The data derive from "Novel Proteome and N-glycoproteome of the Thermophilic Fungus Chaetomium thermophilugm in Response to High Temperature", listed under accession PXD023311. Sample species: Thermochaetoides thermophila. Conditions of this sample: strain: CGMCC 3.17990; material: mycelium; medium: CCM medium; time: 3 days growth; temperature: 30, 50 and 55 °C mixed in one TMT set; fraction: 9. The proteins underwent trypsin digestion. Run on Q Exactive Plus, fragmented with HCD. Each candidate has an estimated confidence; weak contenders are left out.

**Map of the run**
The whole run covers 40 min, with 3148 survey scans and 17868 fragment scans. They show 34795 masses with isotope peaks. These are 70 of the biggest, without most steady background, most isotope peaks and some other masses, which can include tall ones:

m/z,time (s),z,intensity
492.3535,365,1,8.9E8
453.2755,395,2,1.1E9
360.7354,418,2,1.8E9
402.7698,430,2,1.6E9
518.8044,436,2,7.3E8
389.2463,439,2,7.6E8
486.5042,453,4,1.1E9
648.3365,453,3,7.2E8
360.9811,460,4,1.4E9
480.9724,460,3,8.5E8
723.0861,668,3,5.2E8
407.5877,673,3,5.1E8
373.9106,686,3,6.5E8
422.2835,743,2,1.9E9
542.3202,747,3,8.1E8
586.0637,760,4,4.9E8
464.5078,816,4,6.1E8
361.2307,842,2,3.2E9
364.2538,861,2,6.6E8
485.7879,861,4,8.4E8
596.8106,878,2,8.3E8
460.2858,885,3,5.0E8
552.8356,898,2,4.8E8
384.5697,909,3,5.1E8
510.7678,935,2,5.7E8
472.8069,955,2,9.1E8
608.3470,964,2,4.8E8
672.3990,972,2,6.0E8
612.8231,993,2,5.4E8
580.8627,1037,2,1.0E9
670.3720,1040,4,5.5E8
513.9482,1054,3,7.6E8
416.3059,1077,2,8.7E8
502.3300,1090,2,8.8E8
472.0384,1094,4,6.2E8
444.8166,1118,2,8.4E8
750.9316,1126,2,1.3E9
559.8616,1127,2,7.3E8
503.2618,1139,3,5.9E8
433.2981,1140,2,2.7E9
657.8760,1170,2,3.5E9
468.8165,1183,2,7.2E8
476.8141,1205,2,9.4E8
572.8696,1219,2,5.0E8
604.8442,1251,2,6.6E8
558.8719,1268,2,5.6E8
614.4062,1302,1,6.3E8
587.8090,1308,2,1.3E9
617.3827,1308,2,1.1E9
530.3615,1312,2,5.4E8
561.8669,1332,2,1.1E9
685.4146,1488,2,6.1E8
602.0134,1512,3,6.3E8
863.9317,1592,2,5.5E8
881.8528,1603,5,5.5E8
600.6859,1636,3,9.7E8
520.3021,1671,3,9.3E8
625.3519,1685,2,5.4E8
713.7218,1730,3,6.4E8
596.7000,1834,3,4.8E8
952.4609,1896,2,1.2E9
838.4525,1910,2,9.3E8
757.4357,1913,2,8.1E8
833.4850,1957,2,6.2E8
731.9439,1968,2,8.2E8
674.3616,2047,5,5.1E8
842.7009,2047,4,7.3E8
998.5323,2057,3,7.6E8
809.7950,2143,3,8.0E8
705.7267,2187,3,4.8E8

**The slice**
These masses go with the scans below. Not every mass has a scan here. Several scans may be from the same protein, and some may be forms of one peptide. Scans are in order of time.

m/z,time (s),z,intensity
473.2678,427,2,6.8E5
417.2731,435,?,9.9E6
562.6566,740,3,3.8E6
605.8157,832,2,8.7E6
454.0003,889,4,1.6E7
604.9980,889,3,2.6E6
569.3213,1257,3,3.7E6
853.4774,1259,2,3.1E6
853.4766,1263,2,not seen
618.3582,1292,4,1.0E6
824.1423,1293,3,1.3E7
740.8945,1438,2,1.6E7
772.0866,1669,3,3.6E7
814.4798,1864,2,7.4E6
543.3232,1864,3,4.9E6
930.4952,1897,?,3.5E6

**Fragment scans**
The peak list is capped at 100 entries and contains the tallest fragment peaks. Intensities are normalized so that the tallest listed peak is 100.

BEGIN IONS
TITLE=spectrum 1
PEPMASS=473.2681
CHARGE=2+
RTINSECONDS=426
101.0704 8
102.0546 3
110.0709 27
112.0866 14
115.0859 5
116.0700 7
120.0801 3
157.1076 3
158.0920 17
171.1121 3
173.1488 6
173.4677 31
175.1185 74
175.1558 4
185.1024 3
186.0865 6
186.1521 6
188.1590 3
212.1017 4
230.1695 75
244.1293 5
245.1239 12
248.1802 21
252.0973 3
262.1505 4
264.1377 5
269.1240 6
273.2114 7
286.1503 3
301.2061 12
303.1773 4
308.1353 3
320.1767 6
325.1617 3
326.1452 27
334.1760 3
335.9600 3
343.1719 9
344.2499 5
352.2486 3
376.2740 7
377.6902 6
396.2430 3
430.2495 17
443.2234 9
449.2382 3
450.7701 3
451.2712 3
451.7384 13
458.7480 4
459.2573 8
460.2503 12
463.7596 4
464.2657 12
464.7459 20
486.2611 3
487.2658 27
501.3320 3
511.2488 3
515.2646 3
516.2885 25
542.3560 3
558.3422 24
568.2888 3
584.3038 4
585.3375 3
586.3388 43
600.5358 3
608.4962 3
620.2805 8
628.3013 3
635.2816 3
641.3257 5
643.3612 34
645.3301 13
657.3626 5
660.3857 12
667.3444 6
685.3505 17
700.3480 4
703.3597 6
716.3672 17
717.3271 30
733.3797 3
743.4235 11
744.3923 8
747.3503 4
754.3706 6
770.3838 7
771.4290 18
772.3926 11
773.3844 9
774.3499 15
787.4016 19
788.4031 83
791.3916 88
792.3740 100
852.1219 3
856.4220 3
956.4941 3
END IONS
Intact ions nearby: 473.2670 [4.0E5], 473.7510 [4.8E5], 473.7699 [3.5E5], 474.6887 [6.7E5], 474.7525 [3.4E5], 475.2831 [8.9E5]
Identified fragments:
230.1695,whole tag
175.1185,y(1)
586.3388,b(4)
643.3612,b(5)
487.2658,b(3)
516.2885,y(5)
558.3422,a(4)
158.0920,y(1)-17
430.2495,b(2)
112.0866,imm. R-17
645.3301,y(6)
464.2657,parent-18^2
301.2061,b(1)
343.1719,y(3)-17
101.0704,imm. Q
273.2114,a(1)
303.1773,y(2)
286.1503,y(2)-17
157.1076,y(1)-18
628.3013,y(6)-17
102.0546,imm. E
Proposed peptide: (tmt)-AEGVGQR (confidence 0.98)
Source protein: Putative ras guanyl-nucleotide exchange factor (CTHT_0002130, G0RZ91, Chaetomium thermophilum)

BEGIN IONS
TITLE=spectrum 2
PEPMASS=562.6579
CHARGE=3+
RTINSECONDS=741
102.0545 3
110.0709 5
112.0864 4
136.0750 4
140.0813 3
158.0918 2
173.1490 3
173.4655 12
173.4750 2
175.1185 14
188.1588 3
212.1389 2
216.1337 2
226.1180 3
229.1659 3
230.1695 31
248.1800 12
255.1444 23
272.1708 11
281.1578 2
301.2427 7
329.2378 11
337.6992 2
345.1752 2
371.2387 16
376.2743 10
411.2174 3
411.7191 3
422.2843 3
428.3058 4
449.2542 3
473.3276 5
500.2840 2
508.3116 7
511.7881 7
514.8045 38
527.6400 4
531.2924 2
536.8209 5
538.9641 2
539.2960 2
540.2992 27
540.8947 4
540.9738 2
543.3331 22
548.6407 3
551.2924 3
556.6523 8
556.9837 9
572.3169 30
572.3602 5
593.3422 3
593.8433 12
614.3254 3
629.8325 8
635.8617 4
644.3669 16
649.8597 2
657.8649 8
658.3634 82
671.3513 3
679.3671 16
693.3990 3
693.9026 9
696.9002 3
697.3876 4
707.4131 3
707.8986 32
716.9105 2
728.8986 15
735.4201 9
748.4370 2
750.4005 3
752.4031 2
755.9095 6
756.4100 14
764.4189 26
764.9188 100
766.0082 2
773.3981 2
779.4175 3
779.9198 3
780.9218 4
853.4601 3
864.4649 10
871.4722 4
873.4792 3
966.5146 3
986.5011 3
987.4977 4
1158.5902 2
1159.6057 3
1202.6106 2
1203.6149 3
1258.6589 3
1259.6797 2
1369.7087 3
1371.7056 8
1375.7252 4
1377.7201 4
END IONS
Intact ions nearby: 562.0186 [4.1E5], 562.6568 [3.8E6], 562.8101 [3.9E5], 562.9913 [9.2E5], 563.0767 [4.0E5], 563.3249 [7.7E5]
Identified fragments:
658.3634,b(4)
514.8045,y(7)^2
707.8986,b(9)^2
230.1695,whole tag
572.3169,y(8)^2
255.1444,y(2)-17
543.3331,b(3)
679.3671,y(10)^2
371.2387,y(3)
175.1185,y(1)
593.8433,b(7)^2
272.1708,y(2)
329.2378,b(1)
556.9837,parent-17^3
556.6523,parent-18^3
629.8325,y(9)^2
301.2427,a(1)
508.3116,b(5)^2
536.8209,b(6)^2
112.0864,imm. R-17
428.3058,b(2)
671.3513,y(6)
1258.6589,y(9)
102.0545,imm. E
614.3254,y(5)
500.2840,y(4)
158.0918,y(1)-17
Proposed peptide: (tmt)-VVDDK(tmt)GNEVPR (confidence 0.99)
Source protein: Uncharacterized protein (CTHT_0051450, G0SDE0, Chaetomium thermophilum)

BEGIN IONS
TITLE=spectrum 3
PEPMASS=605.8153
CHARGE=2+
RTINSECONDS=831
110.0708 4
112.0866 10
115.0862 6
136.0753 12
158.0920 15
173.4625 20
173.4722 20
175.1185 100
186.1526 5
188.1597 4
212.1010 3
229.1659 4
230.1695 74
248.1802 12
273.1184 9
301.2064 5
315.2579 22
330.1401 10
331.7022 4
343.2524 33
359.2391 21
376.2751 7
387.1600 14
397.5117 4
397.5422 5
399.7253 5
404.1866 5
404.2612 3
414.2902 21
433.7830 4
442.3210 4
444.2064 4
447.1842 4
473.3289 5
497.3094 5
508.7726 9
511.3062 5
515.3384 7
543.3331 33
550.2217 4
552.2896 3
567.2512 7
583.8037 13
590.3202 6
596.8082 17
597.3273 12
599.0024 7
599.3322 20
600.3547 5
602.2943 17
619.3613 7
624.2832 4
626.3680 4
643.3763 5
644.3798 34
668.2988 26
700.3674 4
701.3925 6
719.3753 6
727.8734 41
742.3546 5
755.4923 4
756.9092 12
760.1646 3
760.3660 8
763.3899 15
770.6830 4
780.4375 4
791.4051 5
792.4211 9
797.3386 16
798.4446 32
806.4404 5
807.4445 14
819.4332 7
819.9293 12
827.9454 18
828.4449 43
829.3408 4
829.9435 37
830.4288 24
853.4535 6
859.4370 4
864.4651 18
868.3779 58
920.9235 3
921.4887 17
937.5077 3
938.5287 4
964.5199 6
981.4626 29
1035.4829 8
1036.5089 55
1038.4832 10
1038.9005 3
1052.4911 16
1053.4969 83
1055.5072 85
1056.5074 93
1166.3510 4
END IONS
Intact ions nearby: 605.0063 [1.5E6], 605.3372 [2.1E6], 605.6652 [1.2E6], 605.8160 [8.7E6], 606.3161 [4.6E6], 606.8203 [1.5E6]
Identified fragments:
175.1185,y(1)
230.1695,whole tag
868.3779,y(8)
1036.5089,b(8)
644.3798,b(4)
343.2524,b(1)
543.3331,b(3)
668.2988,y(6)
315.2579,a(1)
414.2902,b(2)
864.4651,b(6)
596.8082,parent-18^2
921.4887,b(7)
797.3386,y(7)
158.0920,y(1)-17
807.4445,b(5)
387.1600,y(4)-17
136.0753,imm. Y
112.0866,imm. R-17
330.1401,y(3)-17
273.1184,y(2)-17
515.3384,a(3)
567.2512,y(5)
404.1866,y(4)
550.2217,y(5)-17
626.3680,b(4)-18
Proposed peptide: (tmt)-LAETYGGDR (confidence 0.99)
Source protein: 2-oxoisovalerate dehydrogenase subunit beta, mitochondrial (CTHT_0041430, P9WF02, Chaetomium thermophilum)
Apparently also in the isolation window: (tmt)-QEDGTVRPGLGDAIR (3+, m/z 604.99): y(3) 359.2391, b(3) 602.2943, y(7) 701.3925, b(5) 760.3660, y(8) 798.4446, b(6) 859.4370

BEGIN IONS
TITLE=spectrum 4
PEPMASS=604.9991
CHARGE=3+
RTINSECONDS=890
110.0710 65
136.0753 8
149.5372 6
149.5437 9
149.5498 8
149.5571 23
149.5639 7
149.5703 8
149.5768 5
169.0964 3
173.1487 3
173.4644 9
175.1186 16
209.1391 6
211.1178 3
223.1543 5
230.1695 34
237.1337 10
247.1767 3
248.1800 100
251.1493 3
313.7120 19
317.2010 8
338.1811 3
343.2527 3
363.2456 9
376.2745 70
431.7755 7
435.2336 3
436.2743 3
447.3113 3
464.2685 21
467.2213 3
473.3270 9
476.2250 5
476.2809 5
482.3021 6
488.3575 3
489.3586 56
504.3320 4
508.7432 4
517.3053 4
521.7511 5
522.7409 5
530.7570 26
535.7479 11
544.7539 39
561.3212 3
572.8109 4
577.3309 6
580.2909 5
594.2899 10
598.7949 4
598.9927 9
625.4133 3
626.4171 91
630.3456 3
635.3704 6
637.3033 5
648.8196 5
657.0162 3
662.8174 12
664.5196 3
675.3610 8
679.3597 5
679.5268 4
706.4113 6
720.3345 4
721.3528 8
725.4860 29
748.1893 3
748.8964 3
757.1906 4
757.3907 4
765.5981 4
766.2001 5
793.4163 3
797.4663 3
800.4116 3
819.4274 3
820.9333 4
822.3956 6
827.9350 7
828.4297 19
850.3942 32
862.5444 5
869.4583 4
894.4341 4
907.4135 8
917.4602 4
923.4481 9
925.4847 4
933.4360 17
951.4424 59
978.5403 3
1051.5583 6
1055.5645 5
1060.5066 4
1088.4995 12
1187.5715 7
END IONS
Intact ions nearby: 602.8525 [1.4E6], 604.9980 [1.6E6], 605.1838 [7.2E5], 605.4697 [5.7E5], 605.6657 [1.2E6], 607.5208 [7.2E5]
Identified fragments:
626.4171,y(3)
376.2745,y(1)
110.0710,imm. H
951.4424,b(6)
489.3586,y(2)
544.7539,b(7)^2
230.1695,whole tag
850.3942,b(5)
725.4860,y(4)
464.2685,b(2)
313.7120,y(3)^2
933.4360,b(6)-18
1088.4995,b(7)
662.8174,b(9)^2
535.7479,b(7)-18^2
237.1337,HV internal
594.2899,b(8)^2
923.4481,a(6)
598.9927,parent-18^3
363.2456,y(4)^2
675.3610,y(9)^2
721.3528,b(4)
317.2010,b(1)
1187.5715,b(8)
431.7755,y(5)^2
822.3956,a(5)
482.3021,y(6)^2
209.1391,HV-28 internal
223.1543,HI-28 internal
862.5444,y(5)
1060.5066,a(7)
436.2743,a(2)
338.1811,THV internal
561.3212,b(3)
467.2213,ETHV internal
251.1493,HI internal
748.8964,y(10)^2
Proposed peptide: (tmt)-SFPC(cam)ETHVHIK(tmt) (confidence 0.99)
Source protein: Homoserine kinase (CTHT_0062710, G0SE72, Chaetomium thermophilum)

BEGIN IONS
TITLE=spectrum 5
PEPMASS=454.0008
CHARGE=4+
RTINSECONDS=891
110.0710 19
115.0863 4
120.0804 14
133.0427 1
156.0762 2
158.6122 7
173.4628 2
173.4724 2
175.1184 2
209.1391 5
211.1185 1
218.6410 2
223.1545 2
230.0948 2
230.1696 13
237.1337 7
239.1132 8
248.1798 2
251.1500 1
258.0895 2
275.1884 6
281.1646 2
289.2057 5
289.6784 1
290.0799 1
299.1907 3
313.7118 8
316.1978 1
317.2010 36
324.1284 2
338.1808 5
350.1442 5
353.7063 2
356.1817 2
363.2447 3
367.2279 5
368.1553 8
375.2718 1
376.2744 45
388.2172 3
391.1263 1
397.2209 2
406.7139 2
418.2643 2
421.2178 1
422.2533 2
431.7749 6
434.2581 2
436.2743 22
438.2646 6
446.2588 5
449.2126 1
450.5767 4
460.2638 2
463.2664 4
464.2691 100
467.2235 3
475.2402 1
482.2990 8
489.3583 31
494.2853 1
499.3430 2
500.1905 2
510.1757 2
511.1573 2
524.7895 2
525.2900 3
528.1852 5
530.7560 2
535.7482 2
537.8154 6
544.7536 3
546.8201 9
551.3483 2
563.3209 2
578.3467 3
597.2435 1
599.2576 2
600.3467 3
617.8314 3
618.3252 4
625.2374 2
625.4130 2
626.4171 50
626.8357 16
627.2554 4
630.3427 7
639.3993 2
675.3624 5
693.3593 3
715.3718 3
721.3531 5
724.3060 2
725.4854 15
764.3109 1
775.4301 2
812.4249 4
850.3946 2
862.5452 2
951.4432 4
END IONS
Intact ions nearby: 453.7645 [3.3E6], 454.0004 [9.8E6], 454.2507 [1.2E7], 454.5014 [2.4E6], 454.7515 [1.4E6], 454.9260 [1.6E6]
The same neutral mass as scan 4, in a different charge state and at about the same time. Recurring here: scan 4's y(3), y(3)^2, y(4), y(4)^2, y(5), y(5)^2, y(6)^2 and y(9)^2.
Identified fragments:
464.2691,b(2)
626.4171,y(3)
376.2744,y(1)
317.2010,b(1)
489.3583,y(2)
436.2743,a(2)
110.0710,imm. H
626.8357,y(8)^2
725.4854,y(4)
120.0804,imm. F
230.1696,whole tag
546.8201,y(7)^2
239.1132,TH internal
482.2990,y(6)^2
313.7118,y(3)^2
368.1553,ETH internal
237.1337,HV internal
431.7749,y(5)^2
537.8154,y(7)-18^2
675.3624,y(9)^2
446.2588,b(2)-18
528.1852,C(cam)ETH internal
350.1442,ETH-18 internal
209.1391,HV-28 internal
289.2057,a(1)
721.3531,b(4)
338.1808,THV internal
951.4432,b(6)
618.3252,y(8)-17^2
450.5767,y(9)^3
544.7536,b(7)^2
467.2235,ETHV internal
617.8314,y(8)-18^2
363.2447,y(4)^2
693.3593,a(4)
724.3060,PC(cam)ETHV internal
625.2374,PC(cam)ETH internal
850.3946,b(5)
223.1545,HI-28 internal
230.0948,PC(cam)-28 internal
862.5452,y(5)
258.0895,PC(cam) internal
535.7482,b(7)-18^2
133.0427,imm. C(cam)
251.1500,HI internal
211.1185,TH-28 internal
391.1263,C(cam)ET internal
475.2402,THVH internal
290.0799,C(cam)E internal
Proposed peptide: (tmt)-SFPC(cam)ETHVHIK(tmt) (confidence 0.99)
Source protein: Homoserine kinase (CTHT_0062710, G0SE72, Chaetomium thermophilum)

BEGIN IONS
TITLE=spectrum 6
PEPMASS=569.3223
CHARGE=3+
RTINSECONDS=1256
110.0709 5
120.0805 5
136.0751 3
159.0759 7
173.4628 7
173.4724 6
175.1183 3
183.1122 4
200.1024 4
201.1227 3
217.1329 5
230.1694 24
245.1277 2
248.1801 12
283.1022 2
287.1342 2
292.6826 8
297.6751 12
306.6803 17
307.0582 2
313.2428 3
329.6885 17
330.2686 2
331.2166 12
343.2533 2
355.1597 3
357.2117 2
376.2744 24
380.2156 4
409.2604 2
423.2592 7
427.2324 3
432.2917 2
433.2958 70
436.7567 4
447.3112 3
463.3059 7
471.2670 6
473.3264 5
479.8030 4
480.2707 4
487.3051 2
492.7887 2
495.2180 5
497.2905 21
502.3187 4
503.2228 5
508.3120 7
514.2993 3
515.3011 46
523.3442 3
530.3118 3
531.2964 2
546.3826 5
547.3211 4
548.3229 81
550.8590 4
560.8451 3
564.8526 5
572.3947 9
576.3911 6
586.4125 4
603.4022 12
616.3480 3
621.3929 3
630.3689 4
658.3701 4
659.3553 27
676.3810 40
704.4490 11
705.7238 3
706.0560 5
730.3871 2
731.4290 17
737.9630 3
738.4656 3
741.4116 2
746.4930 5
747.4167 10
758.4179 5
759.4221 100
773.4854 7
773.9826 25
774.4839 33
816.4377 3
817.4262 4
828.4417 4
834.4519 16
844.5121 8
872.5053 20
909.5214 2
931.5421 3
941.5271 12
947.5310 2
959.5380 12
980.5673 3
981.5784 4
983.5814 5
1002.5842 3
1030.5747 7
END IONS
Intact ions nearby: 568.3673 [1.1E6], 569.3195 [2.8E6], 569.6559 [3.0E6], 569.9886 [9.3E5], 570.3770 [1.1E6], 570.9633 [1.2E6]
Identified fragments:
759.4221,b(5)
548.3229,y(3)
433.2958,y(2)
515.3011,b(3)
676.3810,y(4)
659.3553,y(4)-17
230.1694,whole tag
376.2744,y(1)
497.2905,b(3)-18
872.5053,b(6)
731.4290,a(5)
834.4519,y(6)
331.2166,b(1)
941.5271,b(7)-18
959.5380,b(7)
747.4167,y(5)
844.5121,a(6)
1030.5747,b(8)
159.0759,SA internal
217.1329,PF-28 internal
120.0805,imm. F
183.1122,LS-18 internal
200.1024,AQ internal
817.4262,y(6)-17
658.3701,y(4)-18
816.4377,y(6)-18
1002.5842,a(8)
931.5421,a(7)
530.3118,y(3)-18
201.1227,LS internal
287.1342,SAQ internal
531.2964,y(3)-17
730.3871,y(5)-17
245.1277,PF internal
741.4116,b(5)-18
487.3051,a(3)
947.5310,y(7)
Proposed peptide: (tmt)-TPSPFLSAQN(deam)GK(tmt) (confidence 0.99)
Source protein: ARF GTPase activator-like protein (CTHT_0038820, G0S3T9, Chaetomium thermophilum)

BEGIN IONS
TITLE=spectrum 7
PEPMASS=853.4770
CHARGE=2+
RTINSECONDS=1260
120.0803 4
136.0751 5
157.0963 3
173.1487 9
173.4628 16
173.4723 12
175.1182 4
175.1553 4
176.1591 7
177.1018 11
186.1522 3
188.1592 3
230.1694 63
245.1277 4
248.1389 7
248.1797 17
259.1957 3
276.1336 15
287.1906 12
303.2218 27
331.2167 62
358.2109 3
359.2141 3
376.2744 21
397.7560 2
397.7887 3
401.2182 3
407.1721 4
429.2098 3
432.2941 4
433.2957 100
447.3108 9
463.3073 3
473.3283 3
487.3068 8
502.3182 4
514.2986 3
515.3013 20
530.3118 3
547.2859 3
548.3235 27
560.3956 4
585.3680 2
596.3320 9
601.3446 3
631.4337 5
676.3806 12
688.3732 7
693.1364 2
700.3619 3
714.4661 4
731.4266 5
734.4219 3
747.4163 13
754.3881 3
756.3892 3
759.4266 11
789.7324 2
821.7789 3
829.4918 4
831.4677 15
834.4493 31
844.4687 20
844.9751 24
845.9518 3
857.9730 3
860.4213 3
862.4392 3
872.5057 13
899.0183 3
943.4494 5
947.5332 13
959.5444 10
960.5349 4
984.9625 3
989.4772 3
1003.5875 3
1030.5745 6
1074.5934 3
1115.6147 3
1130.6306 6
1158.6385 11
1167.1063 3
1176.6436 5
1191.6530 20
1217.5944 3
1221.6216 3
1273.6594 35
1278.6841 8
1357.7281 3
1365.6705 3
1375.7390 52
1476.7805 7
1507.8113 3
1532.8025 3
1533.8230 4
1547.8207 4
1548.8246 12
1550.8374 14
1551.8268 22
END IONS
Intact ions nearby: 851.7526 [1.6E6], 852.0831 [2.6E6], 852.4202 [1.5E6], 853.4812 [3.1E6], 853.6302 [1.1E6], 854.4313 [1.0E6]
Same neutral mass as scan 6, at another charge and at about the same time. The peaks in common include that scan's b(8), y(1), y(2), y(3), y(4), y(5), y(6) and y(7).
Identified fragments:
433.2957,y(2)
230.1694,whole tag
331.2167,b(1)
1375.7390,y(11)
1273.6594,b(10)
834.4493,y(6)
303.2218,a(1)
548.3235,y(3)
844.9751,parent-18^2 isotope
376.2744,y(1)
515.3013,b(3)
844.4687,parent-18^2
1191.6530,y(9)
872.5057,b(6)
747.4163,y(5)
947.5332,y(7)
676.3806,y(4)
759.4266,b(5)
1158.6385,b(9)
959.5444,b(7)
596.3320,y(9)^2
487.3068,a(3)
1278.6841,y(10)
688.3732,y(11)^2
1030.5745,b(8)
1130.6306,a(9)
731.4266,a(5)
120.0803,imm. F
245.1277,PF internal
1357.7281,y(11)-18
530.3118,y(3)-18
429.2098,PSPF internal
358.2109,PFL internal
Proposed peptide: (tmt)-TPSPFLSAQN(deam)GK(tmt) (confidence 0.99)
Source protein: ARF GTPase activator-like protein (CTHT_0038820, G0S3T9, Chaetomium thermophilum)

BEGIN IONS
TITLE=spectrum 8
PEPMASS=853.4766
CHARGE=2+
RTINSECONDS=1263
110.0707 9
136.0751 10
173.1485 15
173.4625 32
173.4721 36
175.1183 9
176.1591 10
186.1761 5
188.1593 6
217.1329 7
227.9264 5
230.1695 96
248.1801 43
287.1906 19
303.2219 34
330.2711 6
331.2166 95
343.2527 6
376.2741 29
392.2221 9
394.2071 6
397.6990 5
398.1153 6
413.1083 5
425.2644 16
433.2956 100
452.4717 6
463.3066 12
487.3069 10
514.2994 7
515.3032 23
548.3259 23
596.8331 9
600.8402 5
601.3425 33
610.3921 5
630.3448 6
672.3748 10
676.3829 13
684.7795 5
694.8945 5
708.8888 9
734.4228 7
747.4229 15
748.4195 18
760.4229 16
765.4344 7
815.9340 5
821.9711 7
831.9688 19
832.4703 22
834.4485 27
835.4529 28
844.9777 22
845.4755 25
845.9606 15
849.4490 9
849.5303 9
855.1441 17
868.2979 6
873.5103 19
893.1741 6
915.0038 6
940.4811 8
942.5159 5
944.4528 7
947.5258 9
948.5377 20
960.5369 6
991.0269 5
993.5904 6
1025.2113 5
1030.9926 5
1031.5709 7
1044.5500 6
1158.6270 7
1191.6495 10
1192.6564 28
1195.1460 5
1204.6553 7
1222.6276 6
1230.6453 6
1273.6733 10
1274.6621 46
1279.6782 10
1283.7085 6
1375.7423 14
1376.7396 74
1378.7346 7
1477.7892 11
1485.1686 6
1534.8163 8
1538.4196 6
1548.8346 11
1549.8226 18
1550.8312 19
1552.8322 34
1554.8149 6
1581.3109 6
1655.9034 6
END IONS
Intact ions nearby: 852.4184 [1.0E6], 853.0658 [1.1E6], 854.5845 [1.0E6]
Same precursor as scan 7 and at about the same time. The peaks in common include scan 7's y(2), y(3), y(4), y(5), y(6), y(7), y(9) and y(11).
Identified fragments:
433.2956,y(2)
230.1695,whole tag
331.2166,b(1)
303.2219,a(1)
376.2741,y(1)
835.4529,y(6) isotope
834.4485,y(6)
845.4755,parent-17^2 isotope
515.3032,b(3)
548.3259,y(3)
844.9777,parent-17^2
747.4229,y(5)
1375.7423,y(11)
676.3829,y(4)
487.3069,a(3)
1273.6733,b(10)
1191.6495,y(9)
947.5258,y(7)
1158.6270,b(9)
Proposed peptide: (tmt)-TPSPFLSAQN(deam)GK(tmt) (confidence 0.99)
Source protein: ARF GTPase activator-like protein (CTHT_0038820, G0S3T9, Chaetomium thermophilum)

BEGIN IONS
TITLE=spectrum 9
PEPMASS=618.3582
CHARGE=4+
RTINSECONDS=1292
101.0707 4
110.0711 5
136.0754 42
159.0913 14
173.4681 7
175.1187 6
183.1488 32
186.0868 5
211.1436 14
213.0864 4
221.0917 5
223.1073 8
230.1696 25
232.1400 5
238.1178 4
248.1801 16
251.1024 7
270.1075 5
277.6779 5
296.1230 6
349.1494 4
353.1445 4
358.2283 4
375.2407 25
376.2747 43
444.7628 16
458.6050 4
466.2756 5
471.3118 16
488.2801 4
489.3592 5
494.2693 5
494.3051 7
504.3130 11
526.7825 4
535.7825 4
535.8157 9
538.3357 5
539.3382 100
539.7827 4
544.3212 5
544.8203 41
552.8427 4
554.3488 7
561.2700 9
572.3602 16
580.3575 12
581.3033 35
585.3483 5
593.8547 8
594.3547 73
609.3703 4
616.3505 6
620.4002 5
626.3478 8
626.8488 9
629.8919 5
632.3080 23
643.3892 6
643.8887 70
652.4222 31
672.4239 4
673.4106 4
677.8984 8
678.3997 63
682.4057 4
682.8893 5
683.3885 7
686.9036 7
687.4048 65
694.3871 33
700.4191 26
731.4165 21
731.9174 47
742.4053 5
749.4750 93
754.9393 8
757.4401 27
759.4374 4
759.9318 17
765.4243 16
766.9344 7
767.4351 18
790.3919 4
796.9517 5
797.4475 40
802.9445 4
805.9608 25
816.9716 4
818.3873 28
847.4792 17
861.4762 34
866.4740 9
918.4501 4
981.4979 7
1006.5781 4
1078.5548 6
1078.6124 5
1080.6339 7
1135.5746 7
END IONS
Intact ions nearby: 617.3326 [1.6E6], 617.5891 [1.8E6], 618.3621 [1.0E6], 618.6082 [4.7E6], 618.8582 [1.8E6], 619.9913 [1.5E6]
Identified fragments:
539.3382,y(2)
749.4750,y(4)
594.3547,b(7)^2
643.8887,b(8)^2
687.4048,b(9)^2
678.3997,b(9)-18^2
376.2747,y(1)
136.0754,imm. Y
544.8203,b(6)^2
797.4475,b(11)^2
861.4762,b(12)^2
183.1488,PL-28 internal
652.4222,y(3)
375.2407,y(4)^2
230.1696,whole tag
759.9318,b(10)-18^2
572.3602,K(tmt)DV internal
444.7628,b(4)^2
211.1436,PL internal
535.8157,b(6)-18^2
223.1073,SY-28 internal
251.1024,SY internal
683.3885,y(10)-17^2
186.0868,GQ internal
221.0917,YG internal
585.3483,b(7)-18^2
682.8893,y(10)-18^2
673.4106,K(tmt)DVT internal
101.0707,imm. Q
349.1494,YGQ internal
Proposed peptide: (tmt)-EGK(tmt)DVTVVSYGQPLYK(tmt) (confidence 0.99)
Source protein: 2-oxoisovalerate dehydrogenase subunit beta, mitochondrial (CTHT_0041430, P9WF02, Chaetomium thermophilum)

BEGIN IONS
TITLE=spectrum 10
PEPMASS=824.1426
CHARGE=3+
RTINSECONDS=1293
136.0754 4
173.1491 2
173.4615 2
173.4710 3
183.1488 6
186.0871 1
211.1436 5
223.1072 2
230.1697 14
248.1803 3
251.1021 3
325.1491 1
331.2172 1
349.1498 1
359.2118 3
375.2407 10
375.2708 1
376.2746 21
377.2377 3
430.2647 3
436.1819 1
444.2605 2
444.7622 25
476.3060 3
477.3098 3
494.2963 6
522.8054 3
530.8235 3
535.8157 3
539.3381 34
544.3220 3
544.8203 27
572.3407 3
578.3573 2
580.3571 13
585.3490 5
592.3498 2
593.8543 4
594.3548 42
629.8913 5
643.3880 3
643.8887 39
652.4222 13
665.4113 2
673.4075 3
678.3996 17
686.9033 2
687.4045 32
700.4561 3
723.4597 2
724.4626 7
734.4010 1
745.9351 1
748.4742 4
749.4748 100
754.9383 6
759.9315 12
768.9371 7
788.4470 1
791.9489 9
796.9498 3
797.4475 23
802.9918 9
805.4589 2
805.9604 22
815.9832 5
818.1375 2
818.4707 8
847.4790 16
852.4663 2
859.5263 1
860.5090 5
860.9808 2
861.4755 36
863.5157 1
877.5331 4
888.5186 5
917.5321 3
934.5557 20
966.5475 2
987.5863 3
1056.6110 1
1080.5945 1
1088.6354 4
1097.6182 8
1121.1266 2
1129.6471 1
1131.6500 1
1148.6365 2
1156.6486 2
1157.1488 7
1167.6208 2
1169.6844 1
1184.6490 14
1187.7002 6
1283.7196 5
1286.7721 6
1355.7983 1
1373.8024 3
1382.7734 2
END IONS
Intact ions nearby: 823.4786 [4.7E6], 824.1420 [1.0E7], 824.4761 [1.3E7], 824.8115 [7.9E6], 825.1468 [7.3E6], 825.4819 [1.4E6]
Same neutral mass as scan 9, in a different charge state and at about the same time. The peaks in common include scan 9's b(9)^2, b(11)^2, b(12)^2, y(1), y(2), y(3), y(4) and y(4)^2.
Identified fragments:
749.4748,y(4)
594.3548,b(7)^2
643.8887,b(8)^2
861.4755,b(12)^2
539.3381,y(2)
687.4045,b(9)^2
544.8203,b(6)^2
444.7622,b(4)^2
797.4475,b(11)^2
376.2746,y(1)
934.5557,y(6)
678.3996,b(9)-18^2
230.1697,whole tag
1184.6490,y(8)
652.4222,y(3)
759.9315,b(10)-18^2
375.2407,y(4)^2
791.9489,y(12)^2
1097.6182,y(7)
818.4707,parent-17^3
768.9371,b(10)^2
494.2963,b(5)^2
183.1488,PL-28 internal
1187.7002,b(7)
1286.7721,b(8)
585.3490,b(7)-18^2
1283.7196,y(9)
860.5090,y(5)-17
888.5186,b(4)
211.1436,PL internal
1088.6354,b(6)
136.0754,imm. Y
877.5331,y(5)
359.2118,b(1)
673.4075,K(tmt)DVT internal
987.5863,b(5)
535.8157,b(6)-18^2
1373.8024,b(9)
917.5321,y(6)-17
251.1021,SY internal
818.1375,parent-18^3
966.5475,b(14)^2
223.1072,SY-28 internal
852.4663,b(12)-18^2
1167.6208,y(8)-17
1056.6110,y(15)^2
349.1498,YGQ internal
186.0871,GQ internal
788.4470,b(11)-18^2
1355.7983,b(9)-18
1080.5945,y(7)-17
436.1819,SYGQ internal
1169.6844,b(7)-18
331.2172,a(1)
Proposed peptide: (tmt)-EGK(tmt)DVTVVSYGQPLYK(tmt) (confidence 0.99)
Source protein: 2-oxoisovalerate dehydrogenase subunit beta, mitochondrial (CTHT_0041430, P9WF02, Chaetomium thermophilum)

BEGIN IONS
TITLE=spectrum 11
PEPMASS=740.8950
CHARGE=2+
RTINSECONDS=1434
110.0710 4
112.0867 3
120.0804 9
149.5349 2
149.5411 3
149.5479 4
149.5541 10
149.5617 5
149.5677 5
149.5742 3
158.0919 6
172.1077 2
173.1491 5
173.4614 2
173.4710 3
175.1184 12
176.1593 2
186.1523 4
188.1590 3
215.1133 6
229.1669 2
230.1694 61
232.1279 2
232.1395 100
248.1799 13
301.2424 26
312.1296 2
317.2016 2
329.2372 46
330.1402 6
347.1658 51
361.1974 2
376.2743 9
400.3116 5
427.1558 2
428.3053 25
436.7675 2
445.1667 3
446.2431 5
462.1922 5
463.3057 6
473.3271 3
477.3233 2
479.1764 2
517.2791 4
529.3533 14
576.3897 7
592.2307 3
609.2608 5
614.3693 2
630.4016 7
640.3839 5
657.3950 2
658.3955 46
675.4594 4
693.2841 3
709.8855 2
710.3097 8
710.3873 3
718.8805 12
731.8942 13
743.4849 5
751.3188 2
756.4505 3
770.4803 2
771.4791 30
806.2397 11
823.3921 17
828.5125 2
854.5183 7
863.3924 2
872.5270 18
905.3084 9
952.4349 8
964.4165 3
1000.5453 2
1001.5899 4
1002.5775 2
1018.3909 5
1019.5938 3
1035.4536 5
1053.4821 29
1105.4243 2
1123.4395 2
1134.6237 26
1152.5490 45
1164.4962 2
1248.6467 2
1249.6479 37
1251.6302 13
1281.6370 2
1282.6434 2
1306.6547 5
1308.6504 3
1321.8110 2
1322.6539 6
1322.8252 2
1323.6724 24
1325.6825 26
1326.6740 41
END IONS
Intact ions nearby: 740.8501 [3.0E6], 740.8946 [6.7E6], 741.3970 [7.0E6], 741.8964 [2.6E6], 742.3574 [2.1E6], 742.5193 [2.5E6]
Identified fragments:
232.1395,y(2)
230.1694,whole tag
347.1658,y(3)
658.3955,b(4)
329.2372,b(1)
1152.5490,y(10)
1249.6479,b(9)
771.4791,b(5)
1053.4821,y(9)
301.2424,a(1)
1134.6237,b(8)
428.3053,b(2)
872.5270,b(6)
823.3921,y(7)
529.3533,b(3)
731.8942,parent-18^2
175.1184,y(1)
120.0804,imm. F
952.4349,y(8)
710.3097,y(6)
854.5183,b(6)-18
630.4016,a(4)
158.0919,y(1)-17
215.1133,y(2)-17
330.1402,y(3)-17
462.1922,y(4)
400.3116,a(2)
609.2608,y(5)
743.4849,a(5)
640.3839,b(4)-18
1001.5899,b(7)-18
112.0867,imm. R-17
1019.5938,b(7)
592.2307,y(5)-17
445.1667,y(4)-17
693.2841,y(6)-17
479.1764,TFDD internal
Proposed peptide: (tmt)-VVTEITFDDGR (confidence 0.99)
Source protein: Vacuolar protein sorting/targeting protein 10 (CTHT_0009300, G0S0A2, Chaetomium thermophilum)

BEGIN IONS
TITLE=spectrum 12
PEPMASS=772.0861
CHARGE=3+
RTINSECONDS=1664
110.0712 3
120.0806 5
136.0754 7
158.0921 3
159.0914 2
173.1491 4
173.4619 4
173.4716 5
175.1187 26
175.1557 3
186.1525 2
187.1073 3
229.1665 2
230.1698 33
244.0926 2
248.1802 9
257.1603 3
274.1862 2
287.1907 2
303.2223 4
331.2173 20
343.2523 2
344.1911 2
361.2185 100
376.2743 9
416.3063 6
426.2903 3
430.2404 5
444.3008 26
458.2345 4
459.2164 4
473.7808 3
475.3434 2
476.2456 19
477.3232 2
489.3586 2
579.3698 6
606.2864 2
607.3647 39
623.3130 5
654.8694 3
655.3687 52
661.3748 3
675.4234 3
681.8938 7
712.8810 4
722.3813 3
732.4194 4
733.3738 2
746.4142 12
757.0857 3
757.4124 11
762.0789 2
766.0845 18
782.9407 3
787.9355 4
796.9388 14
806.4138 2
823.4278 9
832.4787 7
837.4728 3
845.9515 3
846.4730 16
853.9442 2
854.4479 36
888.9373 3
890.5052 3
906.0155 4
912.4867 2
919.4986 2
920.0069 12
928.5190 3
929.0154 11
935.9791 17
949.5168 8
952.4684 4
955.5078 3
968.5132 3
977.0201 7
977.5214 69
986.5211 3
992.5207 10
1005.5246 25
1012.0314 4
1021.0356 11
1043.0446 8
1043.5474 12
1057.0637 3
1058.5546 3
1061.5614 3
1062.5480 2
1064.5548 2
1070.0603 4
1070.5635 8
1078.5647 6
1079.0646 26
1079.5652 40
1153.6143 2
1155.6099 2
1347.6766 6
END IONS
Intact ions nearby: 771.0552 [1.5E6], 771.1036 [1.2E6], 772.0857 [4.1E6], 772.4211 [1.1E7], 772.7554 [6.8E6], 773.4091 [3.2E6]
Identified fragments:
361.2185,y(3)
977.5214,b(12)^2
655.3687,y(9)^2
607.3647,b(3)
854.4479,y(12)^2
230.1698,whole tag
175.1187,y(1)
444.3008,b(2)
1005.5246,b(6)
331.2173,b(1)
476.2456,y(4)
766.0845,parent-18^3
935.9791,y(13)^2
846.4730,b(10)^2
796.9388,b(9)^2
746.4142,b(8)^2
920.0069,b(11)^2
1021.0356,b(13)^2
992.5207,y(14)^2
823.4278,y(7)
1070.5635,b(14)^2
681.8938,b(7)^2
136.0754,imm. Y
579.3698,a(3)
416.3063,a(2)
623.3130,y(5)
120.0806,imm. F
1012.0314,b(13)-18^2
458.2345,y(4)-18
303.2223,a(1)
459.2164,y(4)-17
787.9355,b(9)-18^2
952.4684,y(8)
712.8810,y(10)^2
968.5132,b(12)-18^2
426.2903,b(2)-18
257.1603,y(2)-17
187.1073,SV internal
158.0921,y(1)-17
837.4728,b(10)-18^2
722.3813,y(6)
1061.5614,b(14)-18^2
274.1862,y(2)
606.2864,y(5)-17
344.1911,y(3)-17
159.0914,imm. W
Proposed peptide: (tmt)-TIYPWDK(tmt)ETVFN(deam)SVR (confidence 0.99)
Source protein: 2-oxoisovalerate dehydrogenase subunit beta, mitochondrial (CTHT_0041430, P9WF02, Chaetomium thermophilum)

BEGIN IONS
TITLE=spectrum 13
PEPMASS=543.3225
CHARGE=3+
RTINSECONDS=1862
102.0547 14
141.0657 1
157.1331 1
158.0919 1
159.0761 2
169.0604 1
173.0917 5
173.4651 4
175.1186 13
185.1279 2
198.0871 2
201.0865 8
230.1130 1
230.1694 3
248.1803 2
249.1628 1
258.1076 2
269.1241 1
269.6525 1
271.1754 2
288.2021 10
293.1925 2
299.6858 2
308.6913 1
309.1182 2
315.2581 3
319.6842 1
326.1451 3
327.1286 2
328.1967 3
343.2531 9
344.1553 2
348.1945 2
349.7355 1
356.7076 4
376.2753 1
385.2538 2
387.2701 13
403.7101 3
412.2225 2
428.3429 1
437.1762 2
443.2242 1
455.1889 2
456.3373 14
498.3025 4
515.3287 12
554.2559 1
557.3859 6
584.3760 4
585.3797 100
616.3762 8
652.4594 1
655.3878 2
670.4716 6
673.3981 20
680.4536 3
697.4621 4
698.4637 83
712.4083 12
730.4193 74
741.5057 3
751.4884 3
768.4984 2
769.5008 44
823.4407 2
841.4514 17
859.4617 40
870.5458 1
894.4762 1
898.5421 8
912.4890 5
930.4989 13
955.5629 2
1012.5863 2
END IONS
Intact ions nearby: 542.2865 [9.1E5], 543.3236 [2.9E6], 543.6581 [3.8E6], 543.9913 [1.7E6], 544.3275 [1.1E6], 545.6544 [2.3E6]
Identified fragments:
585.3797,b(3)
698.4637,b(4)
730.4193,y(7)
769.5008,b(5)
859.4617,y(8)
673.3981,y(6)
841.4514,y(8)-18
456.3373,b(2)
102.0547,imm. E
930.4989,y(9)
387.2701,y(3)
175.1186,y(1)
515.3287,y(4)
712.4083,y(7)-18
288.2021,y(2)
343.2531,b(1)
201.0865,AE internal
898.5421,b(6)
616.3762,y(5)
557.3859,a(3)
670.4716,a(4)
173.0917,AE-28 internal
912.4890,y(9)-18
356.7076,y(7)-18^2
498.3025,y(4)-17
230.1694,whole tag
328.1967,y(6)-18^2
741.5057,a(5)
315.2581,a(1)
680.4536,b(4)-18
751.4884,b(5)-18
955.5629,b(7)
655.3878,y(6)-18
1012.5863,b(8)
271.1754,y(2)-17
344.1553,GGTQ internal
159.0761,GT internal
299.6858,y(5)-18^2
258.1076,AEG internal
185.1279,LA internal
308.6913,y(5)^2
230.1130,TQ internal
428.3429,a(2)
157.1331,LA-28 internal
141.0657,GT-18 internal
158.0919,y(1)-17
870.5458,a(6)
Proposed peptide: (tmt)-LLELAEGGTQVLR (confidence 0.99)
Source protein: Homoserine kinase (CTHT_0062710, G0SE72, Chaetomium thermophilum)

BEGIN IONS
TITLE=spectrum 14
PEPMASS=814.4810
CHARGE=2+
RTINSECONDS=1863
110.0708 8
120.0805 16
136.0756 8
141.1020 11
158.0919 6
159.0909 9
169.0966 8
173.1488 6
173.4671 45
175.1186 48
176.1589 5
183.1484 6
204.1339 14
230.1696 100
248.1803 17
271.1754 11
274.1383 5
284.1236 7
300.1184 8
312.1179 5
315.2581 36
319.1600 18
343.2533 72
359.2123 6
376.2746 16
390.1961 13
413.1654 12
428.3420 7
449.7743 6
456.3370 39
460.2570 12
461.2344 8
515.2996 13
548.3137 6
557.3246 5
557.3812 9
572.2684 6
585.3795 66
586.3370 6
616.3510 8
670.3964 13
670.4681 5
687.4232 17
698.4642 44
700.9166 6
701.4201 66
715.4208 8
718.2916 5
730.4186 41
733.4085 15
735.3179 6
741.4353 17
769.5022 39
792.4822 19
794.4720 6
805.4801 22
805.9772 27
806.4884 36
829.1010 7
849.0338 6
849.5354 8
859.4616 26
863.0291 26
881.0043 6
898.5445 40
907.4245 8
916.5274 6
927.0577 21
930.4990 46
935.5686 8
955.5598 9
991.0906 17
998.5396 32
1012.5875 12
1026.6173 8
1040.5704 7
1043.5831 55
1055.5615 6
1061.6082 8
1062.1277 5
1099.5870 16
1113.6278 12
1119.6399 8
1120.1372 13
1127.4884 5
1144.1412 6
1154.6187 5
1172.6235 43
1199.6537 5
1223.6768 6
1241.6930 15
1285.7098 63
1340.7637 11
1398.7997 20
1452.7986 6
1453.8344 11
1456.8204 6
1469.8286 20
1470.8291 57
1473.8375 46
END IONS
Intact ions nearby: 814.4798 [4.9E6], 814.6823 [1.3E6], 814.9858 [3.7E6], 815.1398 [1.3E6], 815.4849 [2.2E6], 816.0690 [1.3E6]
The same neutral mass as scan 13, at another charge and at about the same time. Shared peaks include scan 13's b(5), b(6), b(7), b(8), y(1), y(7), y(8) and y(9).
Identified fragments:
230.1696,whole tag
343.2533,b(1)
585.3795,b(3)
1285.7098,y(12)
1043.5831,y(10)
175.1186,y(1)
930.4990,y(9)
698.4642,b(4)
1172.6235,y(11)
730.4186,y(7)
898.5445,b(6)
456.3370,b(2)
769.5022,b(5)
315.2581,a(1)
805.9772,parent-18^2 isotope
859.4616,y(8)
805.4801,parent-18^2
1241.6930,b(10)
1012.5875,b(8)
1113.6278,b(9)
1453.8344,b(12)
1340.7637,b(11)
271.1754,y(2)-17
955.5598,b(7)
557.3812,a(3)
428.3420,a(2)
1223.6768,b(10)-18
158.0919,y(1)-17
1154.6187,y(11)-18
670.4681,a(4)
Proposed peptide: (tmt)-LLELAEGGTQVLR (confidence 0.99)
Source protein: Homoserine kinase (CTHT_0062710, G0SE72, Chaetomium thermophilum)

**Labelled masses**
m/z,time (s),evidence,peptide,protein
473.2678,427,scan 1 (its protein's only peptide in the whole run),(tmt)-AEGVGQR,Putative ras guanyl-nucleotide exchange factor (G0RZ91) (rests on one peptide)
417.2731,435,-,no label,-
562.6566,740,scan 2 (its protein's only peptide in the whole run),(tmt)-VVDDK(tmt)GNEVPR,Uncharacterized protein (G0SDE0) (rests on one peptide)
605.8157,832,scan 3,(tmt)-LAETYGGDR,CTHT_0041430
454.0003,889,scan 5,(tmt)-SFPC(cam)ETHVHIK(tmt),Homoserine kinase (G0SE72)
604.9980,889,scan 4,(tmt)-SFPC(cam)ETHVHIK(tmt),Homoserine kinase (G0SE72)
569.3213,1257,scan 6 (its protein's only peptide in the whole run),(tmt)-TPSPFLSAQN(deam)GK(tmt),ARF GTPase activator-like protein (G0S3T9) (rests on one peptide)
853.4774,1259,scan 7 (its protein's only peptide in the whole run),(tmt)-TPSPFLSAQN(deam)GK(tmt),ARF GTPase activator-like protein (G0S3T9) (rests on one peptide)
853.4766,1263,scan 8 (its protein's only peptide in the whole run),(tmt)-TPSPFLSAQN(deam)GK(tmt),ARF GTPase activator-like protein (G0S3T9) (rests on one peptide)
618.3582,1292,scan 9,(tmt)-EGK(tmt)DVTVVSYGQPLYK(tmt),CTHT_0041430
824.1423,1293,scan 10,(tmt)-EGK(tmt)DVTVVSYGQPLYK(tmt),CTHT_0041430
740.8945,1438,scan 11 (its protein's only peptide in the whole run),(tmt)-VVTEITFDDGR,Vacuolar protein sorting/targeting protein 10 (G0S0A2) (rests on one peptide)
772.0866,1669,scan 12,(tmt)-TIYPWDK(tmt)ETVFN(deam)SVR,CTHT_0041430
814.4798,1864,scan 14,(tmt)-LLELAEGGTQVLR,Homoserine kinase (G0SE72)
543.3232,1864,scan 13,(tmt)-LLELAEGGTQVLR,Homoserine kinase (G0SE72)
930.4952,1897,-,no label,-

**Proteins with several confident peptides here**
- Scans 3, 9, 10 and 12: 3 peptides of 2-oxoisovalerate dehydrogenase subunit beta, mitochondrial (CTHT_0041430, P9WF02, Chaetomium thermophilum). These scans cover residues 125-133, 284-299 and 322-336 of its 469 residues.
- Scans 4, 5, 13 and 14: 2 peptides of Homoserine kinase (CTHT_0062710, G0SE72, Chaetomium thermophilum). These scans cover residues 89-99 and 344-356 of its 357 residues.